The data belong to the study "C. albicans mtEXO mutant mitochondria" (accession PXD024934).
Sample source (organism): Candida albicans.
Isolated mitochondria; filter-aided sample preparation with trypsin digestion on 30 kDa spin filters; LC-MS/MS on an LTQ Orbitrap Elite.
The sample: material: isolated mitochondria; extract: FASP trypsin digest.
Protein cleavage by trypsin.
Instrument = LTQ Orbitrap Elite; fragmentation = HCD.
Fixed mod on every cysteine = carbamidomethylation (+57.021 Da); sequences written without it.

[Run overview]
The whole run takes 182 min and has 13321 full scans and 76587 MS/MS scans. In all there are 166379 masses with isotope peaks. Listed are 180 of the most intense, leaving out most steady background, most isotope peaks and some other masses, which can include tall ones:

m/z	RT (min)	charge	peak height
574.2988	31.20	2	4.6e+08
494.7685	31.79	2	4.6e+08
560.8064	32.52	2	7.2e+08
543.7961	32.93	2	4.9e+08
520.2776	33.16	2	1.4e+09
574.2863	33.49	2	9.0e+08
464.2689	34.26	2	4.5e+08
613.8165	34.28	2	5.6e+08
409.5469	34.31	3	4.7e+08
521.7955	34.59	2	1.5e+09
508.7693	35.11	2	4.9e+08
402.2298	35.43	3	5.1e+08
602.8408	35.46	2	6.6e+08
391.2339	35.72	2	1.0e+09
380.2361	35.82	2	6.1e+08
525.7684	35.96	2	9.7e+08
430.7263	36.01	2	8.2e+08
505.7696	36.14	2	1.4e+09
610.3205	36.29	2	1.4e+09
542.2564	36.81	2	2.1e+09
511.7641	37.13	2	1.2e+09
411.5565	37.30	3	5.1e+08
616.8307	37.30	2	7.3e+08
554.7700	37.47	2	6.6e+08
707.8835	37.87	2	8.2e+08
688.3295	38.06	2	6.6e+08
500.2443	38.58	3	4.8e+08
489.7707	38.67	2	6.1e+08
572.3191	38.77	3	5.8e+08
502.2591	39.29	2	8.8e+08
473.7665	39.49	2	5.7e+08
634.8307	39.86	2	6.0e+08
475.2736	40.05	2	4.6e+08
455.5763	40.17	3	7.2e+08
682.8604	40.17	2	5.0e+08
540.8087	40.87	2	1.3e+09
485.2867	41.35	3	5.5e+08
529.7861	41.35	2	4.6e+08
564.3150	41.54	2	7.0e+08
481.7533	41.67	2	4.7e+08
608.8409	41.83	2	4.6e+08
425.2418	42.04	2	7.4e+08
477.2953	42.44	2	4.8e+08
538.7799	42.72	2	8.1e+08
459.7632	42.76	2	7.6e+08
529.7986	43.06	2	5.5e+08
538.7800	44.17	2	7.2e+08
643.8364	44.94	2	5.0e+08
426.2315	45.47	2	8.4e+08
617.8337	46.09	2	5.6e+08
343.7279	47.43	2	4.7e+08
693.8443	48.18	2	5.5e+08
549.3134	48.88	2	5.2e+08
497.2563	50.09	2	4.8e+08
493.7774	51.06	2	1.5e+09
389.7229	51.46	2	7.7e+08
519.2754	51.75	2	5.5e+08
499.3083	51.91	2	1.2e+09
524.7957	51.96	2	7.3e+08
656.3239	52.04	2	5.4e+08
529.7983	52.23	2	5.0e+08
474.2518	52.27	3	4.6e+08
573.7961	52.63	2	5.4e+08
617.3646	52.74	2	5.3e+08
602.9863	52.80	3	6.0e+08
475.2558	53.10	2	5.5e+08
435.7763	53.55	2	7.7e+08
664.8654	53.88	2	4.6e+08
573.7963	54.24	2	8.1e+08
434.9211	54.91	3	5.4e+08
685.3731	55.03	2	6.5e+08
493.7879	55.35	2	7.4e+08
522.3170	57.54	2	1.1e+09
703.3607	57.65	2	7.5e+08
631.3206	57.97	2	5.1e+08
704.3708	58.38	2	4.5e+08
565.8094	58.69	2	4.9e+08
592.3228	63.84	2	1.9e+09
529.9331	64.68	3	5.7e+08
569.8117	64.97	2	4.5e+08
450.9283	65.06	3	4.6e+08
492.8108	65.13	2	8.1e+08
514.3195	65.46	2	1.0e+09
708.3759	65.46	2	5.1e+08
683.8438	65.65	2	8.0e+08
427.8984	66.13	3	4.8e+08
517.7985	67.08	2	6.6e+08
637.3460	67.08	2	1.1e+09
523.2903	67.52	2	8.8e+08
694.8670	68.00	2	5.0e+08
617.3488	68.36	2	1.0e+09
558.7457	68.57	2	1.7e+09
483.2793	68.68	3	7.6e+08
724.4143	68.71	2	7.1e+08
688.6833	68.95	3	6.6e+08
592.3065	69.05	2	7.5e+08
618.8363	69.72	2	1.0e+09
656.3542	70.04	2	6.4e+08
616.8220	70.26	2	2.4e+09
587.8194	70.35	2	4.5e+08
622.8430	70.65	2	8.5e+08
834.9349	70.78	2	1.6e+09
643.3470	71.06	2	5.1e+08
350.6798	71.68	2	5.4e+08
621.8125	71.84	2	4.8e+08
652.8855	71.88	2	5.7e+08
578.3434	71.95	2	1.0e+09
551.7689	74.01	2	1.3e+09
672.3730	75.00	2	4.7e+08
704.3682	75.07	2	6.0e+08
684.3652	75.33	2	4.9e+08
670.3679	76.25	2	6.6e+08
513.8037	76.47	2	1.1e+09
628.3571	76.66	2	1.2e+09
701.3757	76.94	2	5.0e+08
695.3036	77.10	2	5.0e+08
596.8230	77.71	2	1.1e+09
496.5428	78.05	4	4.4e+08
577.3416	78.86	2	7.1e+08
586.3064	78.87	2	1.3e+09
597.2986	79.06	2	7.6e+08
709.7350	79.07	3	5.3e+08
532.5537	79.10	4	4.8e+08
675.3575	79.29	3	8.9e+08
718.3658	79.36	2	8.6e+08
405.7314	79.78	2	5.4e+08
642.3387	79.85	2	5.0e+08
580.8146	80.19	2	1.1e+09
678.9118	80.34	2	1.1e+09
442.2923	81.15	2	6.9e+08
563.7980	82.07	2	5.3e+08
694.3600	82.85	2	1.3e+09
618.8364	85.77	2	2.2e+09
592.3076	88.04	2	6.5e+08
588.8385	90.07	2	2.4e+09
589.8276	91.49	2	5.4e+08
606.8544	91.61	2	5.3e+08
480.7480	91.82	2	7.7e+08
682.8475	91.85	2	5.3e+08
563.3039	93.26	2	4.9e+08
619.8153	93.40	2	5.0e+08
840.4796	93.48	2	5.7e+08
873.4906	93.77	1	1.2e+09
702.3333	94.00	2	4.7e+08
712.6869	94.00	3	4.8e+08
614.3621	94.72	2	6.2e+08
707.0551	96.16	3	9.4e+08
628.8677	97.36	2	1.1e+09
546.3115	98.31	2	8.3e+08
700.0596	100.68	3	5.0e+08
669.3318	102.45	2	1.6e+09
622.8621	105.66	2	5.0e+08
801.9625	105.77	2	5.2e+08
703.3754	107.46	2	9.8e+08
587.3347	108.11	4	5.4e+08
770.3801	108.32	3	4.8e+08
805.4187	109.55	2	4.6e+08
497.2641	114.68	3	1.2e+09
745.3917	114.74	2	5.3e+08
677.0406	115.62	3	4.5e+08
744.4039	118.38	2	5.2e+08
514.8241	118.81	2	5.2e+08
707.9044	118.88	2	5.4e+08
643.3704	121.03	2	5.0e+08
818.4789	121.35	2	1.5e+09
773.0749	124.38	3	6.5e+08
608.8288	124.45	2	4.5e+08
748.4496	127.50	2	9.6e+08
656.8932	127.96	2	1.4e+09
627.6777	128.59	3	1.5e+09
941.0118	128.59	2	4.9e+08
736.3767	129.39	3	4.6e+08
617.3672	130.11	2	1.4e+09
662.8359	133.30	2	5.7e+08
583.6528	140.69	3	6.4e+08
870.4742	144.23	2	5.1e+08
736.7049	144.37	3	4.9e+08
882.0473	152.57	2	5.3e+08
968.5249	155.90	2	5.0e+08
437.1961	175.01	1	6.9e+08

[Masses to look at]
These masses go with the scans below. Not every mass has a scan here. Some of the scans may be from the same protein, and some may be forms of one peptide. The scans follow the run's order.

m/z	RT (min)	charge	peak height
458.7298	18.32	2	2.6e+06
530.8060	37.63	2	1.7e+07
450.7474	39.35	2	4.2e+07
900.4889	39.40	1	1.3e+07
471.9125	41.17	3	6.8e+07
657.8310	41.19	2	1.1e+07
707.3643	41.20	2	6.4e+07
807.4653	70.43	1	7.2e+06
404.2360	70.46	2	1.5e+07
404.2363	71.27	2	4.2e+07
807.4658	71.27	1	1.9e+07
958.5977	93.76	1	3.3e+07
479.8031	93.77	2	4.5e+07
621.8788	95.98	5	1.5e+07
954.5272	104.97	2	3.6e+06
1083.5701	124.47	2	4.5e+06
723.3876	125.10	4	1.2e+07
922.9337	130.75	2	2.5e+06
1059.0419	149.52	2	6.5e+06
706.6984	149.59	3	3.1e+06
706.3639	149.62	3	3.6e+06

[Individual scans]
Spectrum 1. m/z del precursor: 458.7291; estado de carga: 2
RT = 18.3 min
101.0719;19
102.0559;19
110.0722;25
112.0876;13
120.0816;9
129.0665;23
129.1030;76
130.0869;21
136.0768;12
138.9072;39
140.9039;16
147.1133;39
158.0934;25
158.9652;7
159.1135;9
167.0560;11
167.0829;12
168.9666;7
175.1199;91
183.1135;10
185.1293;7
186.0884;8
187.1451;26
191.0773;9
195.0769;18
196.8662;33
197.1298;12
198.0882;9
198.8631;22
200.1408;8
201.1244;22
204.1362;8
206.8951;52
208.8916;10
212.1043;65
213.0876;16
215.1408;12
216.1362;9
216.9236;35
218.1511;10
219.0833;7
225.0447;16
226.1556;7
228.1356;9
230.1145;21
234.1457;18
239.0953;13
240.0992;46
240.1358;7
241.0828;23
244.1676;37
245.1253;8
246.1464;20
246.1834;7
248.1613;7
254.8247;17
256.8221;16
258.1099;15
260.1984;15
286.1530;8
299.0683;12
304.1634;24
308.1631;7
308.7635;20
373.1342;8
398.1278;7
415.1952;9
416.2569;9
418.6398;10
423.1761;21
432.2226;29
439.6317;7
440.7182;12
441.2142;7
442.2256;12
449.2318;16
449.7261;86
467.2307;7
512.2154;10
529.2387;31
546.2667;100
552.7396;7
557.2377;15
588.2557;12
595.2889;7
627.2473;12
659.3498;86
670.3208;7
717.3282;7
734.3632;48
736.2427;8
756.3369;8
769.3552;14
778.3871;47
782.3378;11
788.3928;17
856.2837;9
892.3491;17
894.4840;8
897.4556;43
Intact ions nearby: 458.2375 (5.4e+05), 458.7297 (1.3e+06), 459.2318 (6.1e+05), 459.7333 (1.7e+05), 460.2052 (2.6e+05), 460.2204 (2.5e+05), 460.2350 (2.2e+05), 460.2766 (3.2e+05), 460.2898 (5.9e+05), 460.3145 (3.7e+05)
Shortlist:
- QEINQER, 99%
Protein: Large ribosomal subunit protein uL30m (MRPL33, A0A1D8PJ23)
Annotated peaks:
m/z 546.27: y4
m/z 175.12: y1
m/z 659.35: y5
m/z 449.73: precursor-18^2
m/z 240.10: b2-18
m/z 529.24: y4-17
m/z 432.22: y3
m/z 158.09: y1-17
m/z 304.16: y2
m/z 241.08: b2-17
m/z 230.11: a2
m/z 102.06: imm E
m/z 101.07: a1
m/z 788.39: y6
m/z 258.11: b2
m/z 112.09: imm R-17
m/z 415.20: y3-17
m/z 286.15: y2-18
m/z 595.29: b5-18
m/z 467.23: b4-18

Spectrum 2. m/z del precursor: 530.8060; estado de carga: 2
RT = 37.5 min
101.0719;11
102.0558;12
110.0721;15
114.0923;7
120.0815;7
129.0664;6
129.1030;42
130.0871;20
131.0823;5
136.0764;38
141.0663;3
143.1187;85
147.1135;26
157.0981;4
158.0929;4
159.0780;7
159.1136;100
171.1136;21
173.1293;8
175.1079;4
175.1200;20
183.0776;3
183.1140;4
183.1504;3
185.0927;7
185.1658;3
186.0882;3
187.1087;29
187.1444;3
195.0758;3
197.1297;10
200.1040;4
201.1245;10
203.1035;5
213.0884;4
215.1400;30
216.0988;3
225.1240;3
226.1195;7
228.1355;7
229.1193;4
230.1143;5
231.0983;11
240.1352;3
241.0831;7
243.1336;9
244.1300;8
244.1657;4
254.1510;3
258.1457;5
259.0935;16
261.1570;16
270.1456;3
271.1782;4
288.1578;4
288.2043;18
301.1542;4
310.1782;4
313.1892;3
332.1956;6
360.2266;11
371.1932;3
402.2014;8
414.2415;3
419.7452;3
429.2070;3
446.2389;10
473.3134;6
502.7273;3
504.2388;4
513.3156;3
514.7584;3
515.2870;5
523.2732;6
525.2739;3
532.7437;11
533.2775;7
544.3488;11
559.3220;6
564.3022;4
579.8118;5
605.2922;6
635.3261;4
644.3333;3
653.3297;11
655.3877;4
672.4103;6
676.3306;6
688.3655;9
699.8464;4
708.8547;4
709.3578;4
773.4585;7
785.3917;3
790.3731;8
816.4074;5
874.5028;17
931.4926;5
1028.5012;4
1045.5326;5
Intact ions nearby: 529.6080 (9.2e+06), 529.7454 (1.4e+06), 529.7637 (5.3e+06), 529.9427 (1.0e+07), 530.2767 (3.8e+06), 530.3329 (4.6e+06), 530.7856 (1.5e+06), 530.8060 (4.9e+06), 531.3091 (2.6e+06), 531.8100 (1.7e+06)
Shortlist:
- SVTTQALVNK, 99%
Protein: Translation initiation factor eIF2B subunit epsilon (GCD6, P87163)
Annotated peaks:
m/z 159.11: a2
m/z 129.10: y1-18
m/z 187.11: b2
m/z 147.11: y1
m/z 130.09: y1-17
m/z 874.50: y8
m/z 261.16: y2
m/z 101.07: imm Q
m/z 360.23: y3
m/z 544.35: y5
m/z 244.13: y2-17
m/z 402.20: TTQA internal
m/z 773.46: y7
m/z 473.31: y4
m/z 672.41: y6
m/z 655.39: y6-17
m/z 301.15: TQA internal
m/z 288.16: b3
m/z 313.19: QAL internal
m/z 270.15: b3-18
m/z 371.19: b4-18
Likely co-fragmented peptide: AVEELNDKEINGQK/3 at m/z 529.61, with b2 171.11, y3 332.20, y4 446.24, y5 559.32, y6 688.37, y8 931.49, b9 1028.50, y9 1045.53

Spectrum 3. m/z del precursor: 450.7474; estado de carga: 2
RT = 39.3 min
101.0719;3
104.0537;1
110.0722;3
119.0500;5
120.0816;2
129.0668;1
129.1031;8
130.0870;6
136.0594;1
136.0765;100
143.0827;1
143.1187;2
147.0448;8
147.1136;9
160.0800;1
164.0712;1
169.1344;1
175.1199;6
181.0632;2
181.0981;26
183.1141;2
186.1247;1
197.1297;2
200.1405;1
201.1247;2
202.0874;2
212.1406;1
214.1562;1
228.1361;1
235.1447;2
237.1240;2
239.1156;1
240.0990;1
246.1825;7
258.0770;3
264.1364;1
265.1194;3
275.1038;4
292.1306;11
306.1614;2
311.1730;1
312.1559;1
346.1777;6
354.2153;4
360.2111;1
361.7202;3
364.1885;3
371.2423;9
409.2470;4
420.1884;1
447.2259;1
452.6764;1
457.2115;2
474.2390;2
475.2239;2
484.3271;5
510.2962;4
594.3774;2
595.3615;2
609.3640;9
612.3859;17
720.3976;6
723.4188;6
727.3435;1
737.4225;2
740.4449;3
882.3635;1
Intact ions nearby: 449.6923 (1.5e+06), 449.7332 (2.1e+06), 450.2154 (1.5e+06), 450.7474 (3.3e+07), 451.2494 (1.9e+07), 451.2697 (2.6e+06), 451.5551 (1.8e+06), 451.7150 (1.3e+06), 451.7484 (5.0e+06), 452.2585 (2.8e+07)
Shortlist:
- YQVTYVK, 99%
Protein: Large ribosomal subunit protein uL30m (MRPL33, A0A1D8PJ23)
Annotated peaks:
m/z 136.08: imm Y
m/z 292.13: b2
m/z 147.11: y1
m/z 609.36: y5
m/z 129.10: y1-18
m/z 246.18: y2
m/z 346.18: VTY-18 internal
m/z 720.40: y6-17
m/z 130.09: y1-17
m/z 510.30: y4
m/z 275.10: b2-17
m/z 409.25: y3
m/z 364.19: VTY internal
m/z 265.12: TY internal
m/z 101.07: imm Q
m/z 737.42: y6
m/z 183.11: VT-18 internal
m/z 201.12: VT internal
m/z 237.12: TY-28 internal
m/z 475.22: b4-17
m/z 474.24: b4-18
m/z 360.21: y6-18^2
m/z 228.14: QV internal
m/z 200.14: QV-28 internal
m/z 264.14: a2

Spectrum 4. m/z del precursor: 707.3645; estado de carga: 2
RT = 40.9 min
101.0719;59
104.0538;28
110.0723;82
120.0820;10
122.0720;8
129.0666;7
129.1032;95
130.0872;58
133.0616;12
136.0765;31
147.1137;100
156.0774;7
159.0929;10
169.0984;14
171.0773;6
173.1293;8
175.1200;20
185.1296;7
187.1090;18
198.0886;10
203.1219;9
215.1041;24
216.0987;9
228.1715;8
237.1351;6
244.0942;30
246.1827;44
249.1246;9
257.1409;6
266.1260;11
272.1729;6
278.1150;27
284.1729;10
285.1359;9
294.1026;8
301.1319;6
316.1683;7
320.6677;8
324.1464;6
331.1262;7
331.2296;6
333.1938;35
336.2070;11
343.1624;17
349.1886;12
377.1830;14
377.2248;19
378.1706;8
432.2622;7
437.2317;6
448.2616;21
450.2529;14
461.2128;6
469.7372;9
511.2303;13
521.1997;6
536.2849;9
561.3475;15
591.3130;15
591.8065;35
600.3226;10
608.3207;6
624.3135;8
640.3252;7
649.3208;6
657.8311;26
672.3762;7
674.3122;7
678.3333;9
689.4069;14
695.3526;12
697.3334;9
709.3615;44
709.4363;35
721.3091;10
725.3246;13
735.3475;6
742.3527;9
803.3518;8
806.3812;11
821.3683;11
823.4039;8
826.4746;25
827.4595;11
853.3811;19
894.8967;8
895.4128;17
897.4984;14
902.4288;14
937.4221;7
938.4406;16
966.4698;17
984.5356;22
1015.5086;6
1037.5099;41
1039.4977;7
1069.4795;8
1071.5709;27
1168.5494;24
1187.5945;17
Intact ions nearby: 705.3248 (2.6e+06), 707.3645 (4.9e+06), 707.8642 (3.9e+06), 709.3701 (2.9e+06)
Shortlist:
- VDQSSAHQLAMVK, 99%
Protein: Large ribosomal subunit protein uL30m (MRPL33, A0A1D8PJ23)
Annotated peaks:
m/z 147.11: y1
m/z 129.10: y1-18
m/z 110.07: imm H
m/z 101.07: imm Q
m/z 130.09: y1-17
m/z 246.18: y2
m/z 1037.51: b10
m/z 591.81: y11-17^2
m/z 244.09: DQ internal
m/z 104.05: imm M
m/z 1071.57: y10
m/z 657.83: y12^2
m/z 826.47: y7
m/z 1168.55: b11
m/z 215.10: b2
m/z 984.54: y9
m/z 448.26: y4
m/z 853.38: b8
m/z 377.22: y3
m/z 187.11: a2
m/z 343.16: b3
m/z 966.47: b9
m/z 561.35: y5
m/z 591.31: y11-18^2
m/z 689.41: y6
m/z 897.50: y8
m/z 725.32: b7
m/z 266.13: HQ internal
m/z 198.09: QS-18 internal
m/z 600.32: y11^2
m/z 216.10: QS internal
m/z 697.33: a7
m/z 536.28: y10^2
m/z 228.17: y2-18
m/z 316.17: LAM internal
m/z 331.13: DQS internal
m/z 185.13: LA internal
m/z 672.38: y6-17
m/z 649.32: y12-17^2

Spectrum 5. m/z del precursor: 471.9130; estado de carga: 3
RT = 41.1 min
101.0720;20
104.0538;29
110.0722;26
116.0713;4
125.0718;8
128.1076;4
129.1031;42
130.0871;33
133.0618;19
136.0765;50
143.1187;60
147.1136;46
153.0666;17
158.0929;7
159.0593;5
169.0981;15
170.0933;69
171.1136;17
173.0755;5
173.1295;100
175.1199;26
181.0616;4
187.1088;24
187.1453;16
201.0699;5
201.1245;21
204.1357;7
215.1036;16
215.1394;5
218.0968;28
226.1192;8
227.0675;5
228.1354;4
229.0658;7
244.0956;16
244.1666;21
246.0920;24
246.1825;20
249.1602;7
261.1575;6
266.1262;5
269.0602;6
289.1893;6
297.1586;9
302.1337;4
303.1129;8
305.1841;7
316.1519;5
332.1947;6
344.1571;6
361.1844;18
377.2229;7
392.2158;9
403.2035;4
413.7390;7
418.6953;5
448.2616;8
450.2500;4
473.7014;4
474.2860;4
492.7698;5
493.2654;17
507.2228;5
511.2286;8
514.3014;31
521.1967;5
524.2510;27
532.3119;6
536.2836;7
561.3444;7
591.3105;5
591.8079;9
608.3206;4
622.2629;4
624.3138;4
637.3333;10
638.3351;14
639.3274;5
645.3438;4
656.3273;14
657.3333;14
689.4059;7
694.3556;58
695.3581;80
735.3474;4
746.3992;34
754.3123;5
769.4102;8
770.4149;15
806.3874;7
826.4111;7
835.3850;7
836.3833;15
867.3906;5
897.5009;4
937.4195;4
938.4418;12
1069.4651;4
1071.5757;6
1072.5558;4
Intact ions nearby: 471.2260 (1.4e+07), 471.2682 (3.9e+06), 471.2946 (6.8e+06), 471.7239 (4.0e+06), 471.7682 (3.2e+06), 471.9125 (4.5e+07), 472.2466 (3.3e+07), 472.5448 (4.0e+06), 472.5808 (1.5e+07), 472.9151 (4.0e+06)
The same neutral mass as scan 4, at another charge and at about the same time. The peaks in common include scan 4's y2, y3, y4, y5, y6, y8, y10 and y10^2.
Shortlist:
- VDQSSAHQLAMVK, 99%
Protein: Large ribosomal subunit protein uL30m (MRPL33, A0A1D8PJ23)
Annotated peaks:
m/z 147.11: y1
m/z 129.10: y1-18
m/z 130.09: y1-17
m/z 104.05: imm M
m/z 110.07: imm H
m/z 187.11: a2
m/z 101.07: imm Q
m/z 246.18: y2
m/z 215.10: b2
m/z 591.81: y11-17^2
m/z 448.26: y4
m/z 689.41: y6
m/z 536.28: y10^2
m/z 377.22: y3
m/z 413.74: y7^2
m/z 561.34: y5
m/z 1071.58: y10
m/z 492.77: y9^2
m/z 591.31: y11-18^2
m/z 897.50: y8

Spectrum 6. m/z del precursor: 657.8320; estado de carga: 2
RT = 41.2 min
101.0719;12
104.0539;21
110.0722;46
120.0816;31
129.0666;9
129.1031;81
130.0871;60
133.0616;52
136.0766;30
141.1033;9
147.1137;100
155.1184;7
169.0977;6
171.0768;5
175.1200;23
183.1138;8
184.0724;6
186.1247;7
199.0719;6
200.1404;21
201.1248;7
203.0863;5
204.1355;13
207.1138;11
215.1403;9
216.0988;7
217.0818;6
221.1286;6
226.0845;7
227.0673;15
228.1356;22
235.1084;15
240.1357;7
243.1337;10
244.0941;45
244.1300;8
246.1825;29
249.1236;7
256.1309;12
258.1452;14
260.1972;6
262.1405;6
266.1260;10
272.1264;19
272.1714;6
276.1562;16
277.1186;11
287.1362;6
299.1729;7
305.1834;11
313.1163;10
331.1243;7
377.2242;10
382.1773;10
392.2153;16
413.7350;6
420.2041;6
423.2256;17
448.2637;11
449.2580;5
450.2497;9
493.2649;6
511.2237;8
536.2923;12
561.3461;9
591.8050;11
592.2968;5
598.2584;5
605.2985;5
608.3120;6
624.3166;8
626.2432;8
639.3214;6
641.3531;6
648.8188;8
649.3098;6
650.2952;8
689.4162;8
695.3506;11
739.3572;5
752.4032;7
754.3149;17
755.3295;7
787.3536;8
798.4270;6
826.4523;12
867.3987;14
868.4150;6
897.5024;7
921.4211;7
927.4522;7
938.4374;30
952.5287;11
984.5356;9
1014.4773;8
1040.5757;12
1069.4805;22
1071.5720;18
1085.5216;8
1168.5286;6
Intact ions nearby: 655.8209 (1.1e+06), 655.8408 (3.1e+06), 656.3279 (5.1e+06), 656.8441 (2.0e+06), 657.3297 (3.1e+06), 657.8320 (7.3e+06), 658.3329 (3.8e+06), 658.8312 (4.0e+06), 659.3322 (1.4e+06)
Compared with scan 4, this peptide measures about 99.07 Da lighter. The two peak together, so the shorter may have broken off the longer in the ion source. Recurring here: scan 4's y2, y3, y4, y5, y8, y9, y10 and y10^2. Shifted by that mass: scan 4's b3 to 244.09 (b2 here), b8 to 754.31 (b7 here), b9 to 867.40 (b8 here), b10 to 938.44 (b9 here), b11 to 1069.48 (b10 here).
Shortlist:
- DQSSAHQLAMVK, 99%
Protein: Large ribosomal subunit protein uL30m (MRPL33, A0A1D8PJ23)
Annotated peaks:
m/z 147.11: y1
m/z 129.10: y1-18
m/z 130.09: y1-17
m/z 110.07: imm H
m/z 244.09: b2
m/z 938.44: b9
m/z 246.18: y2
m/z 1069.48: b10
m/z 104.05: imm M
m/z 1071.57: y10
m/z 754.31: b7
m/z 227.07: b2-17
m/z 867.40: b8
m/z 536.29: y10^2
m/z 101.07: imm Q
m/z 591.81: y11-17^2
m/z 448.26: y4
m/z 266.13: HQ internal
m/z 313.12: b3-18
m/z 377.22: y3
m/z 450.25: AHQL internal
m/z 984.54: y9
m/z 561.35: y5
m/z 648.82: precursor-18^2
m/z 331.12: b3
m/z 897.50: y8
m/z 921.42: b9-17
m/z 226.08: b2-18
m/z 216.10: a2
m/z 413.74: y7^2
m/z 649.31: precursor-17^2
m/z 203.09: AM internal
m/z 449.26: y8^2

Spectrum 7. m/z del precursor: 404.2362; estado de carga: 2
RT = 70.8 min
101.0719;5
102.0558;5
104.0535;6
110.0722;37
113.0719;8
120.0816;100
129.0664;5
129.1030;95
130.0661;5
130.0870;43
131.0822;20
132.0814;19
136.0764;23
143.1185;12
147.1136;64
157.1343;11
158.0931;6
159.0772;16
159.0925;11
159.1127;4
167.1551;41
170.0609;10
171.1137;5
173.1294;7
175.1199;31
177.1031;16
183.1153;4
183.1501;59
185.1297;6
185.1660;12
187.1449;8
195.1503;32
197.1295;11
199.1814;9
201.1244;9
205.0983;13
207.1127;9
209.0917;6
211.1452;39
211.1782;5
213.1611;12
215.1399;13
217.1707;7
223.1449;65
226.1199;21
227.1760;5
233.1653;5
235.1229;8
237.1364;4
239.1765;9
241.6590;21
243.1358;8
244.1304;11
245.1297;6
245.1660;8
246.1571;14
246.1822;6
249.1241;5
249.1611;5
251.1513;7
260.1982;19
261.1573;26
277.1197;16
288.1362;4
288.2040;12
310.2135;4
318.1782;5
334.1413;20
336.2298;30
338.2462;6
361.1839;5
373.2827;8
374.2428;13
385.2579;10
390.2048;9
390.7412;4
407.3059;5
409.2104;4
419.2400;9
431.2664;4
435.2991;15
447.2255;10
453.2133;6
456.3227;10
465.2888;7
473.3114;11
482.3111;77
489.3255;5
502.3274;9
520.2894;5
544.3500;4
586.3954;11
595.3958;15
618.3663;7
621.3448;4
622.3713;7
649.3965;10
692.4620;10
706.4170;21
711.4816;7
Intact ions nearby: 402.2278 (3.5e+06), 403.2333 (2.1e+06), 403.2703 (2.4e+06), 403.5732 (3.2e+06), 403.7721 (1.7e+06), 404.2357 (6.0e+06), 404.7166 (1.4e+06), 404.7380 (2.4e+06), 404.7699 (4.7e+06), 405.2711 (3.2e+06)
Shortlist:
- TGFELIK, 99%
Protein: Large ribosomal subunit protein uL30m (MRPL33, A0A1D8PJ23)
Annotated peaks:
m/z 120.08: imm F
m/z 129.10: y1-18
m/z 147.11: y1
m/z 130.09: y1-17
m/z 706.42: y6
m/z 131.08: a2
m/z 334.14: GFE internal
m/z 260.20: y2
m/z 159.08: b2
m/z 649.40: y5
m/z 447.23: GFEL internal
m/z 390.20: FEL internal
m/z 502.33: y4
m/z 373.28: y3
m/z 102.06: imm E
m/z 288.14: b3-18

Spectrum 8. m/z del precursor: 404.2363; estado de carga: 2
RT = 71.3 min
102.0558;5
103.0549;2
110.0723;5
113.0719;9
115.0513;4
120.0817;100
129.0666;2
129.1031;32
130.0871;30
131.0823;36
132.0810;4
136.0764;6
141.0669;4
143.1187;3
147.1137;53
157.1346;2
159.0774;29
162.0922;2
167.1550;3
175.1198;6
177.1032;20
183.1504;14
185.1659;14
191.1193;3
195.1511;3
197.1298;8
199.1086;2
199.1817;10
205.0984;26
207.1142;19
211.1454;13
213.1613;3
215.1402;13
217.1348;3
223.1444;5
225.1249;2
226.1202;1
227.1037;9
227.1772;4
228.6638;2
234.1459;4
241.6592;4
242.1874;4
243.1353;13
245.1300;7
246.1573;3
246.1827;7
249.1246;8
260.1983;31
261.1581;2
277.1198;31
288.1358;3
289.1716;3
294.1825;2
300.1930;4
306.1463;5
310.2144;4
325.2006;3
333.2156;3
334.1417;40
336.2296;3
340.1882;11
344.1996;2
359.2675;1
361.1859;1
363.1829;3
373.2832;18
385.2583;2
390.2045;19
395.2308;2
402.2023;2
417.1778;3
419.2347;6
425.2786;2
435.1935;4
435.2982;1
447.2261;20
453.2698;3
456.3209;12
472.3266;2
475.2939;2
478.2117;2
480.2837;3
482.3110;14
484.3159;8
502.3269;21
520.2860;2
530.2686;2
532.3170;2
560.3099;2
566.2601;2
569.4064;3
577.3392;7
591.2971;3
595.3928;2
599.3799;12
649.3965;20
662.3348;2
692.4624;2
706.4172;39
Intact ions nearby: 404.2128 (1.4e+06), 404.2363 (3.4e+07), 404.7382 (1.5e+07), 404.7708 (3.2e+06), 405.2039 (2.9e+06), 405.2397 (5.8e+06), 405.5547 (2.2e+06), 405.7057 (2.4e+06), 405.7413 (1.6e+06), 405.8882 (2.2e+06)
The same precursor as scan 7. Shared peaks include that scan's b2, y1, y2, y3, y4, y5 and y6.
Shortlist:
- TGFELIK, 99%
Protein: Large ribosomal subunit protein uL30m (MRPL33, A0A1D8PJ23)
Annotated peaks:
m/z 120.08: imm F
m/z 147.11: y1
m/z 334.14: GFE internal
m/z 706.42: y6
m/z 131.08: a2
m/z 129.10: y1-18
m/z 260.20: y2
m/z 277.12: FE internal
m/z 130.09: y1-17
m/z 159.08: b2
m/z 205.10: GF internal
m/z 502.33: y4
m/z 177.10: GF-28 internal
m/z 649.40: y5
m/z 447.23: GFEL internal
m/z 390.20: FEL internal
m/z 373.28: y3
m/z 215.14: EL-28 internal
m/z 243.14: EL internal
m/z 199.18: LI-28 internal
m/z 249.12: FE-28 internal
m/z 484.32: y4-18
m/z 306.15: b3
m/z 102.06: imm E
m/z 141.07: b2-18
m/z 435.19: b4
m/z 242.19: y2-18
m/z 227.18: LI internal
m/z 325.20: y5^2
m/z 288.14: b3-18
m/z 417.18: b4-18
m/z 530.27: b5-18
m/z 225.12: EL-18 internal
m/z 395.23: precursor-18^2

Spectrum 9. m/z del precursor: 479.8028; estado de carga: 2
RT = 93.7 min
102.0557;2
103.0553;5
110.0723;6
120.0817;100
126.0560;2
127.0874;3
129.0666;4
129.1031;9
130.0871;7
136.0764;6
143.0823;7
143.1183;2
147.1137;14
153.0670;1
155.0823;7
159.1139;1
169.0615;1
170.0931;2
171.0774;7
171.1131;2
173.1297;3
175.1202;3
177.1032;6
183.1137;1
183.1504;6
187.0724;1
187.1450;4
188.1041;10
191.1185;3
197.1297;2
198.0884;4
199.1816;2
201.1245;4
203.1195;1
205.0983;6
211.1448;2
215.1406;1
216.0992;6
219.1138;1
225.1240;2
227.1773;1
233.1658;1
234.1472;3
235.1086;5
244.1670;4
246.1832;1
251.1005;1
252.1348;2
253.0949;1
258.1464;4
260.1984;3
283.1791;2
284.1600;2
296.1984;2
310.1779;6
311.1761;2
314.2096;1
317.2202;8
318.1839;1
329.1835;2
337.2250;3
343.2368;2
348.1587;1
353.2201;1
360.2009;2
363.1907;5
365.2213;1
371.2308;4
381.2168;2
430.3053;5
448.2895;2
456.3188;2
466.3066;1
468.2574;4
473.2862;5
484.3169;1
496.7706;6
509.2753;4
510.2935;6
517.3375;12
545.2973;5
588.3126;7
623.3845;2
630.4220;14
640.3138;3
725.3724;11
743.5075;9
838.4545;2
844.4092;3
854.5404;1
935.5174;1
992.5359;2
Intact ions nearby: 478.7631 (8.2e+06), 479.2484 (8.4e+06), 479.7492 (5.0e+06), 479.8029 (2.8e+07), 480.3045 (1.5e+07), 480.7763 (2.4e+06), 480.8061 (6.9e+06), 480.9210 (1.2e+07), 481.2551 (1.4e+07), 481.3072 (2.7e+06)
Shortlist:
- NTLLSLGLK, 99%
Protein: Large ribosomal subunit protein uL30m (MRPL33, A0A1D8PJ23)
Annotated peaks:
m/z 630.42: y6
m/z 147.11: y1
m/z 517.34: y5
m/z 188.10: a2
m/z 129.10: y1-18
m/z 743.51: y7
m/z 317.22: y3
m/z 130.09: y1-17
m/z 216.10: b2
m/z 430.31: y4
m/z 198.09: b2-18
m/z 258.15: SLG internal
m/z 371.23: LSLG internal
m/z 260.20: y2
m/z 311.18: b3-18
m/z 296.20: LLS-18 internal
m/z 329.18: b3
m/z 314.21: LLS internal
Likely co-fragmented peptide: LGFMGAFSK/2 at m/z 479.25, with b2 171.11, y2 234.15, b3 318.18, y3 381.22, y5 509.28, y6 640.31, y8 844.41

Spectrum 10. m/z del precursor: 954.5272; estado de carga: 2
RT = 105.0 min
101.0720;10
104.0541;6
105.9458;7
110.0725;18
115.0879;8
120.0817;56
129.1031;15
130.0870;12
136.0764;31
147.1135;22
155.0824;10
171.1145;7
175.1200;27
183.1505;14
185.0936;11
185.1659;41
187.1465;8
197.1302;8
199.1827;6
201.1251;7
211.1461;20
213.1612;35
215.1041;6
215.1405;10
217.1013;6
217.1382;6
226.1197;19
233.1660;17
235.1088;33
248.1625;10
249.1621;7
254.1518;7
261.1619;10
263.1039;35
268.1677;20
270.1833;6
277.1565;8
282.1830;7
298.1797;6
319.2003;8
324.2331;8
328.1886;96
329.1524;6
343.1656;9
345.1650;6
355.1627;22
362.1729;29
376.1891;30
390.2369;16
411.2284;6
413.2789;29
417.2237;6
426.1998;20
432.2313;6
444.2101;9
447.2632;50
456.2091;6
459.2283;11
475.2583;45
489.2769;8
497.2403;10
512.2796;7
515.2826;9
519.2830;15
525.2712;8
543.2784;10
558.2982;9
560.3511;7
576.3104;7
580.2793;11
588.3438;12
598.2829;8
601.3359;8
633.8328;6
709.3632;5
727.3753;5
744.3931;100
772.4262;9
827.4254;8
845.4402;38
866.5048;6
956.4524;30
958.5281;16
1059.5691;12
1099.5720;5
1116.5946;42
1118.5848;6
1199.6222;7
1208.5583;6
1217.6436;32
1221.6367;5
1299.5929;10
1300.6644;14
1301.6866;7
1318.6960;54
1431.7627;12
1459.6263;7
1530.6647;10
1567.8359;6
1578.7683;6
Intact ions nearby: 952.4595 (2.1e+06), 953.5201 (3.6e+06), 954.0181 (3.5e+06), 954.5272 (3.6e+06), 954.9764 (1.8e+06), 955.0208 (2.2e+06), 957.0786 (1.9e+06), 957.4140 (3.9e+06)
Shortlist:
- IVDFITTGTLTPQEAATK selected as M+2, 90%
Protein: Translation initiation factor eIF2B subunit epsilon (GCD6, P87163)
Annotated peaks:
m/z 744.39: y7
m/z 328.19: b3
m/z 120.08: imm F
m/z 1318.70: y13
m/z 447.26: a4
m/z 475.26: b4
m/z 1116.59: y11
m/z 185.17: a2
m/z 845.44: y8
m/z 213.16: b2
m/z 263.10: DF internal
m/z 235.11: DF-28 internal
m/z 1217.64: y12
m/z 376.19: DFI internal
m/z 362.17: VDF internal
m/z 147.11: y1
m/z 355.16: PQE internal
m/z 426.20: PQEA internal
m/z 226.12: PQ internal
m/z 233.17: FI-28 internal
m/z 958.53: y9
m/z 390.24: y4
m/z 129.10: y1-18
m/z 519.28: y5
m/z 130.09: y1-17
m/z 1059.57: y10
m/z 588.34: b5
m/z 261.16: FI internal
m/z 215.14: IT internal
m/z 497.24: PQEAA internal
m/z 248.16: y2
m/z 101.07: imm Q
m/z 772.43: b7-18
m/z 197.13: IT-18 internal
m/z 319.20: y3
m/z 598.28: PQEAAT internal
m/z 827.43: y8-18
m/z 187.15: IT-28 internal
m/z 560.35: a5
m/z 456.21: TPQE internal
m/z 215.10: VD internal
m/z 1099.57: y11-17

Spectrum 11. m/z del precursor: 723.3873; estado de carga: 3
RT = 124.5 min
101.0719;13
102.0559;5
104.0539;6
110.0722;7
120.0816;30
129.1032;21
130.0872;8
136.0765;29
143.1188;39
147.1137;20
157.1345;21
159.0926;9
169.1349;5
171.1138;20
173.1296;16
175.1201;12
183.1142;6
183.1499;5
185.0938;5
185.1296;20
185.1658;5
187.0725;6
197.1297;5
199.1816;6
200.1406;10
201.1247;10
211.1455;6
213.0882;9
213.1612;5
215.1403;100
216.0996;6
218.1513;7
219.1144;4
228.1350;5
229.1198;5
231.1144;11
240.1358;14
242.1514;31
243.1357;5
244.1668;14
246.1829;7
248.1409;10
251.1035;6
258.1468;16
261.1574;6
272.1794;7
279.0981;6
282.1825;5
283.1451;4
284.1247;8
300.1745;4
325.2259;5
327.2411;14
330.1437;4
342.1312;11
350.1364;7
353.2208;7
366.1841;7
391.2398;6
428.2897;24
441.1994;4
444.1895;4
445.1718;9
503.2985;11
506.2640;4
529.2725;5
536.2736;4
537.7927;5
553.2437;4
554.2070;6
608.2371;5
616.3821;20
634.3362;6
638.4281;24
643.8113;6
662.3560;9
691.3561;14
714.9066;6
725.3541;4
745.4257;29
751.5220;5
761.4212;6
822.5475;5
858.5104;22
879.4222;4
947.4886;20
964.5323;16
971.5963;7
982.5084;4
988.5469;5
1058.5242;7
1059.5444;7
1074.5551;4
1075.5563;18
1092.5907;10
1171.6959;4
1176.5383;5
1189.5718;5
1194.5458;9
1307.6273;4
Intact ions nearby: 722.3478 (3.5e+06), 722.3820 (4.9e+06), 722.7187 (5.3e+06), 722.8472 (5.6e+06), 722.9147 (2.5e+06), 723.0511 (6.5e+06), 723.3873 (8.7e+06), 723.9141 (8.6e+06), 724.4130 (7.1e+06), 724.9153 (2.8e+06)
Shortlist:
- AIENNHDIDTALLELNTLR selected as M+3, 90%
Protein: Translation initiation factor eIF2B subunit epsilon (GCD6, P87163)
Annotated peaks:
m/z 745.43: y6
m/z 858.51: y7
m/z 157.13: a2
m/z 185.13: b2
m/z 616.38: y5
m/z 175.12: y1
m/z 503.30: y4
m/z 1194.55: b11
m/z 971.60: y8
m/z 110.07: imm H
m/z 102.06: imm E
m/z 1176.54: b11-18
m/z 1307.63: b12

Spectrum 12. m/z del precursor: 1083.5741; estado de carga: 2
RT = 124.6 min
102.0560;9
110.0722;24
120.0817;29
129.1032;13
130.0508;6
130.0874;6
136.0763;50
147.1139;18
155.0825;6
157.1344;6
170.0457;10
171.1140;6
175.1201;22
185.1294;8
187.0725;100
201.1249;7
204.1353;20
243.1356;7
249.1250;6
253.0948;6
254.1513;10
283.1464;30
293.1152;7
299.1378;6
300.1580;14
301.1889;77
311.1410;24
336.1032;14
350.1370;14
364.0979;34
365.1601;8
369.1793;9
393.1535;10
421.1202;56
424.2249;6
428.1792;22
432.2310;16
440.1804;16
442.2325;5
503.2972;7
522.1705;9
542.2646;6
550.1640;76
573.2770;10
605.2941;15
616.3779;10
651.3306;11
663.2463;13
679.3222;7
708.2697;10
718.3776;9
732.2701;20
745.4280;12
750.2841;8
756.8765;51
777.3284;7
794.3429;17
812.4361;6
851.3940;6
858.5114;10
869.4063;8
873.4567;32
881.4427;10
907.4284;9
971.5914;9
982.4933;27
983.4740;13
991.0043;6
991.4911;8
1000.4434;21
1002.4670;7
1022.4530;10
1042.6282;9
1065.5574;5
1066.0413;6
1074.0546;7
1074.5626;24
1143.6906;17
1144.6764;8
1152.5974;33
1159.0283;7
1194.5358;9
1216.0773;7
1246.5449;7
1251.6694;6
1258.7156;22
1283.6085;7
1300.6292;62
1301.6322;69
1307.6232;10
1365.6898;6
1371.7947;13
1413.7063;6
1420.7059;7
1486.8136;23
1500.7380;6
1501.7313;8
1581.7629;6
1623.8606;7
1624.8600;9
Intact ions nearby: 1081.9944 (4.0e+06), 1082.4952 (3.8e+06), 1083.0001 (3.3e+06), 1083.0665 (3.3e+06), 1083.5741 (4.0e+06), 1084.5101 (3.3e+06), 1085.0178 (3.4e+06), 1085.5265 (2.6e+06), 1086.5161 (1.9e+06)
Shortlist:
- AIENNHDIDTALLELNTLR selected as M+1, 99%
Protein: Translation initiation factor eIF2B subunit epsilon (GCD6, P87163)
Annotated peaks:
m/z 982.49: y17-17^2
m/z 110.07: imm H
m/z 1074.56: precursor-17^2
m/z 1486.81: y13
m/z 175.12: y1
m/z 1258.72: y11
m/z 794.34: b7
m/z 1143.69: y10
m/z 1371.79: y12
m/z 745.43: y6
m/z 1022.45: b9
m/z 616.38: y5
m/z 858.51: y7
m/z 1307.62: b12
m/z 971.59: y8
m/z 1624.86: y14 M+1
m/z 1042.63: y9
m/z 102.06: imm E
m/z 907.43: b8
m/z 1194.54: b11
m/z 185.13: b2
m/z 503.30: y4
m/z 777.33: b7-17
m/z 1420.71: b13
m/z 679.32: b6
m/z 1074.05: precursor-18^2
m/z 1623.86: y14
m/z 812.44: y14^2
m/z 542.26: b5
m/z 157.13: a2
m/z 991.00: y17^2

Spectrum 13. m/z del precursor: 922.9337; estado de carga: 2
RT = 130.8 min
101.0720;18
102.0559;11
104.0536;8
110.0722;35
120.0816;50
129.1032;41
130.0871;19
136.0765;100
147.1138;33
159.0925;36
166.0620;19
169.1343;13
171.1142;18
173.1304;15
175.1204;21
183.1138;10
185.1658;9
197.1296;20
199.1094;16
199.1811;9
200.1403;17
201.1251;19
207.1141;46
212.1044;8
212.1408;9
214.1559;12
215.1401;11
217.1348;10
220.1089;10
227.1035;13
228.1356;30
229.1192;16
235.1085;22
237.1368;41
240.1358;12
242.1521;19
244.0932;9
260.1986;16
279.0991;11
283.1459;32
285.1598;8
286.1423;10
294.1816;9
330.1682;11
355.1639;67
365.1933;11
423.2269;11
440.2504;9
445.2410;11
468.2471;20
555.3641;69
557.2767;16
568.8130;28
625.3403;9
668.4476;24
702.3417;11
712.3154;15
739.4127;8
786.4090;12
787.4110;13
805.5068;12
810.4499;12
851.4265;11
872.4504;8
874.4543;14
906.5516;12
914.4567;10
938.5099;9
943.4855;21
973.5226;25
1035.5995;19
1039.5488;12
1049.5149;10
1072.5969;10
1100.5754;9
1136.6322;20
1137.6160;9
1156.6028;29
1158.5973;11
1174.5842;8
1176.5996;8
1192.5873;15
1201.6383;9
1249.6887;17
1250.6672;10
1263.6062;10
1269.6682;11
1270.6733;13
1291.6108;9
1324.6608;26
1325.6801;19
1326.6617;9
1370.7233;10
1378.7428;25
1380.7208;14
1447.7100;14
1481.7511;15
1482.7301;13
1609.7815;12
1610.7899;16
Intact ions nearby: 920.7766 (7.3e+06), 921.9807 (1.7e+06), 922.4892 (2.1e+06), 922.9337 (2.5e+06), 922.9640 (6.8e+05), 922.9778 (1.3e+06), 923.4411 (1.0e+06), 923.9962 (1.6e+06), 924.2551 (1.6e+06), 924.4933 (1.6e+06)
Shortlist:
- SFYDMEVVEEENILK, 90%
Protein: Translation initiation factor eIF2B subunit epsilon (GCD6, P87163)
Annotated peaks:
m/z 136.08: imm Y
m/z 120.08: imm F
m/z 207.11: a2
m/z 129.10: y1-18
m/z 147.11: y1
m/z 973.52: y8
m/z 235.11: b2
m/z 130.09: y1-17
m/z 260.20: y2
m/z 874.45: y7
m/z 1447.71: y12
m/z 102.06: imm E
m/z 1072.60: y9
m/z 1201.64: y10
m/z 104.05: imm M

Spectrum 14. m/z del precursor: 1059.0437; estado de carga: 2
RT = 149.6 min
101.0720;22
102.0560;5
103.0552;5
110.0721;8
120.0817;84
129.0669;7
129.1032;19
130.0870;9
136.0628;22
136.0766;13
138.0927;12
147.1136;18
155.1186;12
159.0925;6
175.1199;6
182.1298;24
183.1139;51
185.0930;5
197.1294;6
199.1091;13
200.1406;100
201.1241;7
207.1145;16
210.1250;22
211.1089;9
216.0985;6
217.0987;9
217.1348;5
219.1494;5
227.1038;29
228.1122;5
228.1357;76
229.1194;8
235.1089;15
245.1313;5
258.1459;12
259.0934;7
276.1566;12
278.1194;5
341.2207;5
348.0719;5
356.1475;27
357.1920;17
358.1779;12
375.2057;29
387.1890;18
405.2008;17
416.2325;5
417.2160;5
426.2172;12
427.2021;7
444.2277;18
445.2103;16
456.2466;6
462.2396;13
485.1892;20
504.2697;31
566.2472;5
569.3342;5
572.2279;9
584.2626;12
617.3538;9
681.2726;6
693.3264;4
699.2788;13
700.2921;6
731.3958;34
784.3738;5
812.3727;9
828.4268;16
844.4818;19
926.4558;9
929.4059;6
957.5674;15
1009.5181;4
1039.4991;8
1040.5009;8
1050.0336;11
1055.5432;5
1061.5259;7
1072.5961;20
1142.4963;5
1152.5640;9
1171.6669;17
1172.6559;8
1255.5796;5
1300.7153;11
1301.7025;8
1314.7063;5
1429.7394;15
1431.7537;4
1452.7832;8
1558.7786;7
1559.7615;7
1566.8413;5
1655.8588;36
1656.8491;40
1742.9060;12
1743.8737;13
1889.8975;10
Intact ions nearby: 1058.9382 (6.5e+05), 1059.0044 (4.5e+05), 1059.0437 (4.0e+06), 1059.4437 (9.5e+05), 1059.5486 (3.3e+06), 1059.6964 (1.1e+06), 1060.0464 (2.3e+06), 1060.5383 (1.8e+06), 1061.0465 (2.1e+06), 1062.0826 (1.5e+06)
Shortlist:
- QVFSPEEEVDLLNIVEEK, 99%
Protein: Translation initiation factor eIF2B subunit epsilon (GCD6, P87163)
Annotated peaks:
m/z 200.14: a2
m/z 120.08: imm F
m/z 228.14: b2
m/z 1656.85: y14 M+1
m/z 1655.86: y14
m/z 731.40: y6
m/z 504.27: y4
m/z 227.10: PE internal
m/z 375.21: b3
m/z 356.15: PEE internal
m/z 101.07: a1
m/z 210.13: b2-18
m/z 1072.60: y9
m/z 485.19: PEEE internal
m/z 129.10: y1-18
m/z 844.48: y7
m/z 444.23: b4-18
m/z 387.19: y3-18
m/z 147.11: y1
m/z 405.20: y3
m/z 357.19: b3-18
m/z 1171.67: y10
m/z 207.11: FS-28 internal
m/z 445.21: b4-17
m/z 828.43: y14^2
m/z 957.57: y8
m/z 1429.74: y12
m/z 235.11: FS internal
m/z 462.24: b4
m/z 199.11: PE-28 internal
m/z 276.16: y2
m/z 358.18: b3-17
m/z 584.26: PEEEV internal
m/z 258.15: y2-18
m/z 1050.03: precursor-18^2
m/z 1300.72: y11
m/z 617.35: y5
m/z 217.10: FS-18 internal
m/z 211.11: b2-17
m/z 130.09: y1-17
m/z 229.12: EV internal
m/z 201.12: EV-28 internal
m/z 259.09: EE internal
m/z 456.25: DLLN internal
m/z 102.06: imm E
m/z 341.22: LLN internal
m/z 1142.50: b10-18
m/z 185.09: SP internal

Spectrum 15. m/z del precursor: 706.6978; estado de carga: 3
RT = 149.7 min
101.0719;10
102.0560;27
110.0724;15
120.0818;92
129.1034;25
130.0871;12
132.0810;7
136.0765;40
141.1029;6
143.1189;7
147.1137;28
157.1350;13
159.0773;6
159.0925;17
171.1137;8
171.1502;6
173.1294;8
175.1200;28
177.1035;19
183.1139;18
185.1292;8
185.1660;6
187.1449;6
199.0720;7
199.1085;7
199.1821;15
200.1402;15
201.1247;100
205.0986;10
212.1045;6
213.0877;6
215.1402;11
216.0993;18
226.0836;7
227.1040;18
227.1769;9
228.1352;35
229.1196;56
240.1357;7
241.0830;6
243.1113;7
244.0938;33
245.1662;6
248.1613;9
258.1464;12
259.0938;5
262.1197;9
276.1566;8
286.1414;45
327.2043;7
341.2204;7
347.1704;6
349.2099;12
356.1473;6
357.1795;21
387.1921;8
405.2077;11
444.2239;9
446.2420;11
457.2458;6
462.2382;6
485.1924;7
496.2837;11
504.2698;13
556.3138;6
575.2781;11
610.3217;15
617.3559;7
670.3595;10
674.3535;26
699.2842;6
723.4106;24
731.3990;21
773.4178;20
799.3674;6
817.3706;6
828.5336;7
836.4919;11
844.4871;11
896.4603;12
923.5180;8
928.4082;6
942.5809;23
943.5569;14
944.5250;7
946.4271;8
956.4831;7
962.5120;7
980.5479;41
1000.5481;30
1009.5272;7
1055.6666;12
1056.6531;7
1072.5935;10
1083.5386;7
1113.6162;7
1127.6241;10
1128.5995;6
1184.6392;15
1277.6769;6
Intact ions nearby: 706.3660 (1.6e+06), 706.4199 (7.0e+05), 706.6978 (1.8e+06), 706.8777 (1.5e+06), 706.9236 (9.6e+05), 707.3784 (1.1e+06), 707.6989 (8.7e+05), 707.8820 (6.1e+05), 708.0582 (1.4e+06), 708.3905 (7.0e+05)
Shortlist:
- QVFSPEEEVDLLNIVEEK selected as M+1, 99%
Protein: Translation initiation factor eIF2B subunit epsilon (GCD6, P87163)
Annotated peaks:
m/z 120.08: imm F
m/z 228.14: b2
m/z 147.11: y1
m/z 102.06: imm E
m/z 129.10: y1-18
m/z 731.40: y6
m/z 200.14: a2
m/z 504.27: y4
m/z 130.09: y1-17
m/z 258.15: y2-18
m/z 844.49: y7
m/z 1072.59: y9
m/z 101.07: a1
m/z 444.22: b4-18
m/z 387.19: y3-18
m/z 276.16: y2
m/z 946.43: b8
m/z 341.22: LLN internal
m/z 327.20: NIV internal
m/z 485.19: PEEE internal
m/z 617.36: y5
m/z 462.24: b4
m/z 928.41: b8-18
m/z 356.15: PEE internal
m/z 699.28: PEEEVD internal
m/z 799.37: b7-18
m/z 817.37: b7

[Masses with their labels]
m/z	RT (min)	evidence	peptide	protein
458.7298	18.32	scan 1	QEINQER	MRPL33
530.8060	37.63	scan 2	SVTTQALVNK	GCD6
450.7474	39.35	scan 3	YQVTYVK	MRPL33
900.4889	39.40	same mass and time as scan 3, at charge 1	YQVTYVK	MRPL33
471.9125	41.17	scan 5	VDQSSAHQLAMVK	MRPL33
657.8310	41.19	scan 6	DQSSAHQLAMVK	MRPL33
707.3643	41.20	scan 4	VDQSSAHQLAMVK	MRPL33
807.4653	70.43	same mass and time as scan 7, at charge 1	TGFELIK	MRPL33
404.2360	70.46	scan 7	TGFELIK	MRPL33
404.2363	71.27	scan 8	TGFELIK	MRPL33
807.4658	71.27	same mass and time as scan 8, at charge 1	TGFELIK	MRPL33
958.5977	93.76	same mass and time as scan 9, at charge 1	NTLLSLGLK	MRPL33
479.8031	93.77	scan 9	NTLLSLGLK	MRPL33
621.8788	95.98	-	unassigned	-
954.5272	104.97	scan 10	IVDFITTGTLTPQEAATK selected as M+2	GCD6
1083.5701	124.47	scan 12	AIENNHDIDTALLELNTLR selected as M+1	GCD6
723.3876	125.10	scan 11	AIENNHDIDTALLELNTLR selected as M+3	GCD6
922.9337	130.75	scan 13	SFYDMEVVEEENILK	GCD6
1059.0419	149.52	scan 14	QVFSPEEEVDLLNIVEEK	GCD6
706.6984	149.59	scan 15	QVFSPEEEVDLLNIVEEK selected as M+1	GCD6
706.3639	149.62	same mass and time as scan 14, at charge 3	QVFSPEEEVDLLNIVEEK	GCD6

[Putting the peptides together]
- Scans 1, 3, 4, 5, 6, 7, 8 and 9: 6 peptides of Large ribosomal subunit protein uL30m (MRPL33, A0A1D8PJ23). These scans cover residues 27-35, 38-57, 72-78 and 82-88 of its 96 residues.
- Scans 2, 10, 11, 12, 13, 14 and 15: 5 peptides of Translation initiation factor eIF2B subunit epsilon (GCD6, P87163). These scans cover residues 576-594, 606-633, 645-662 and 681-695 of its 732 residues.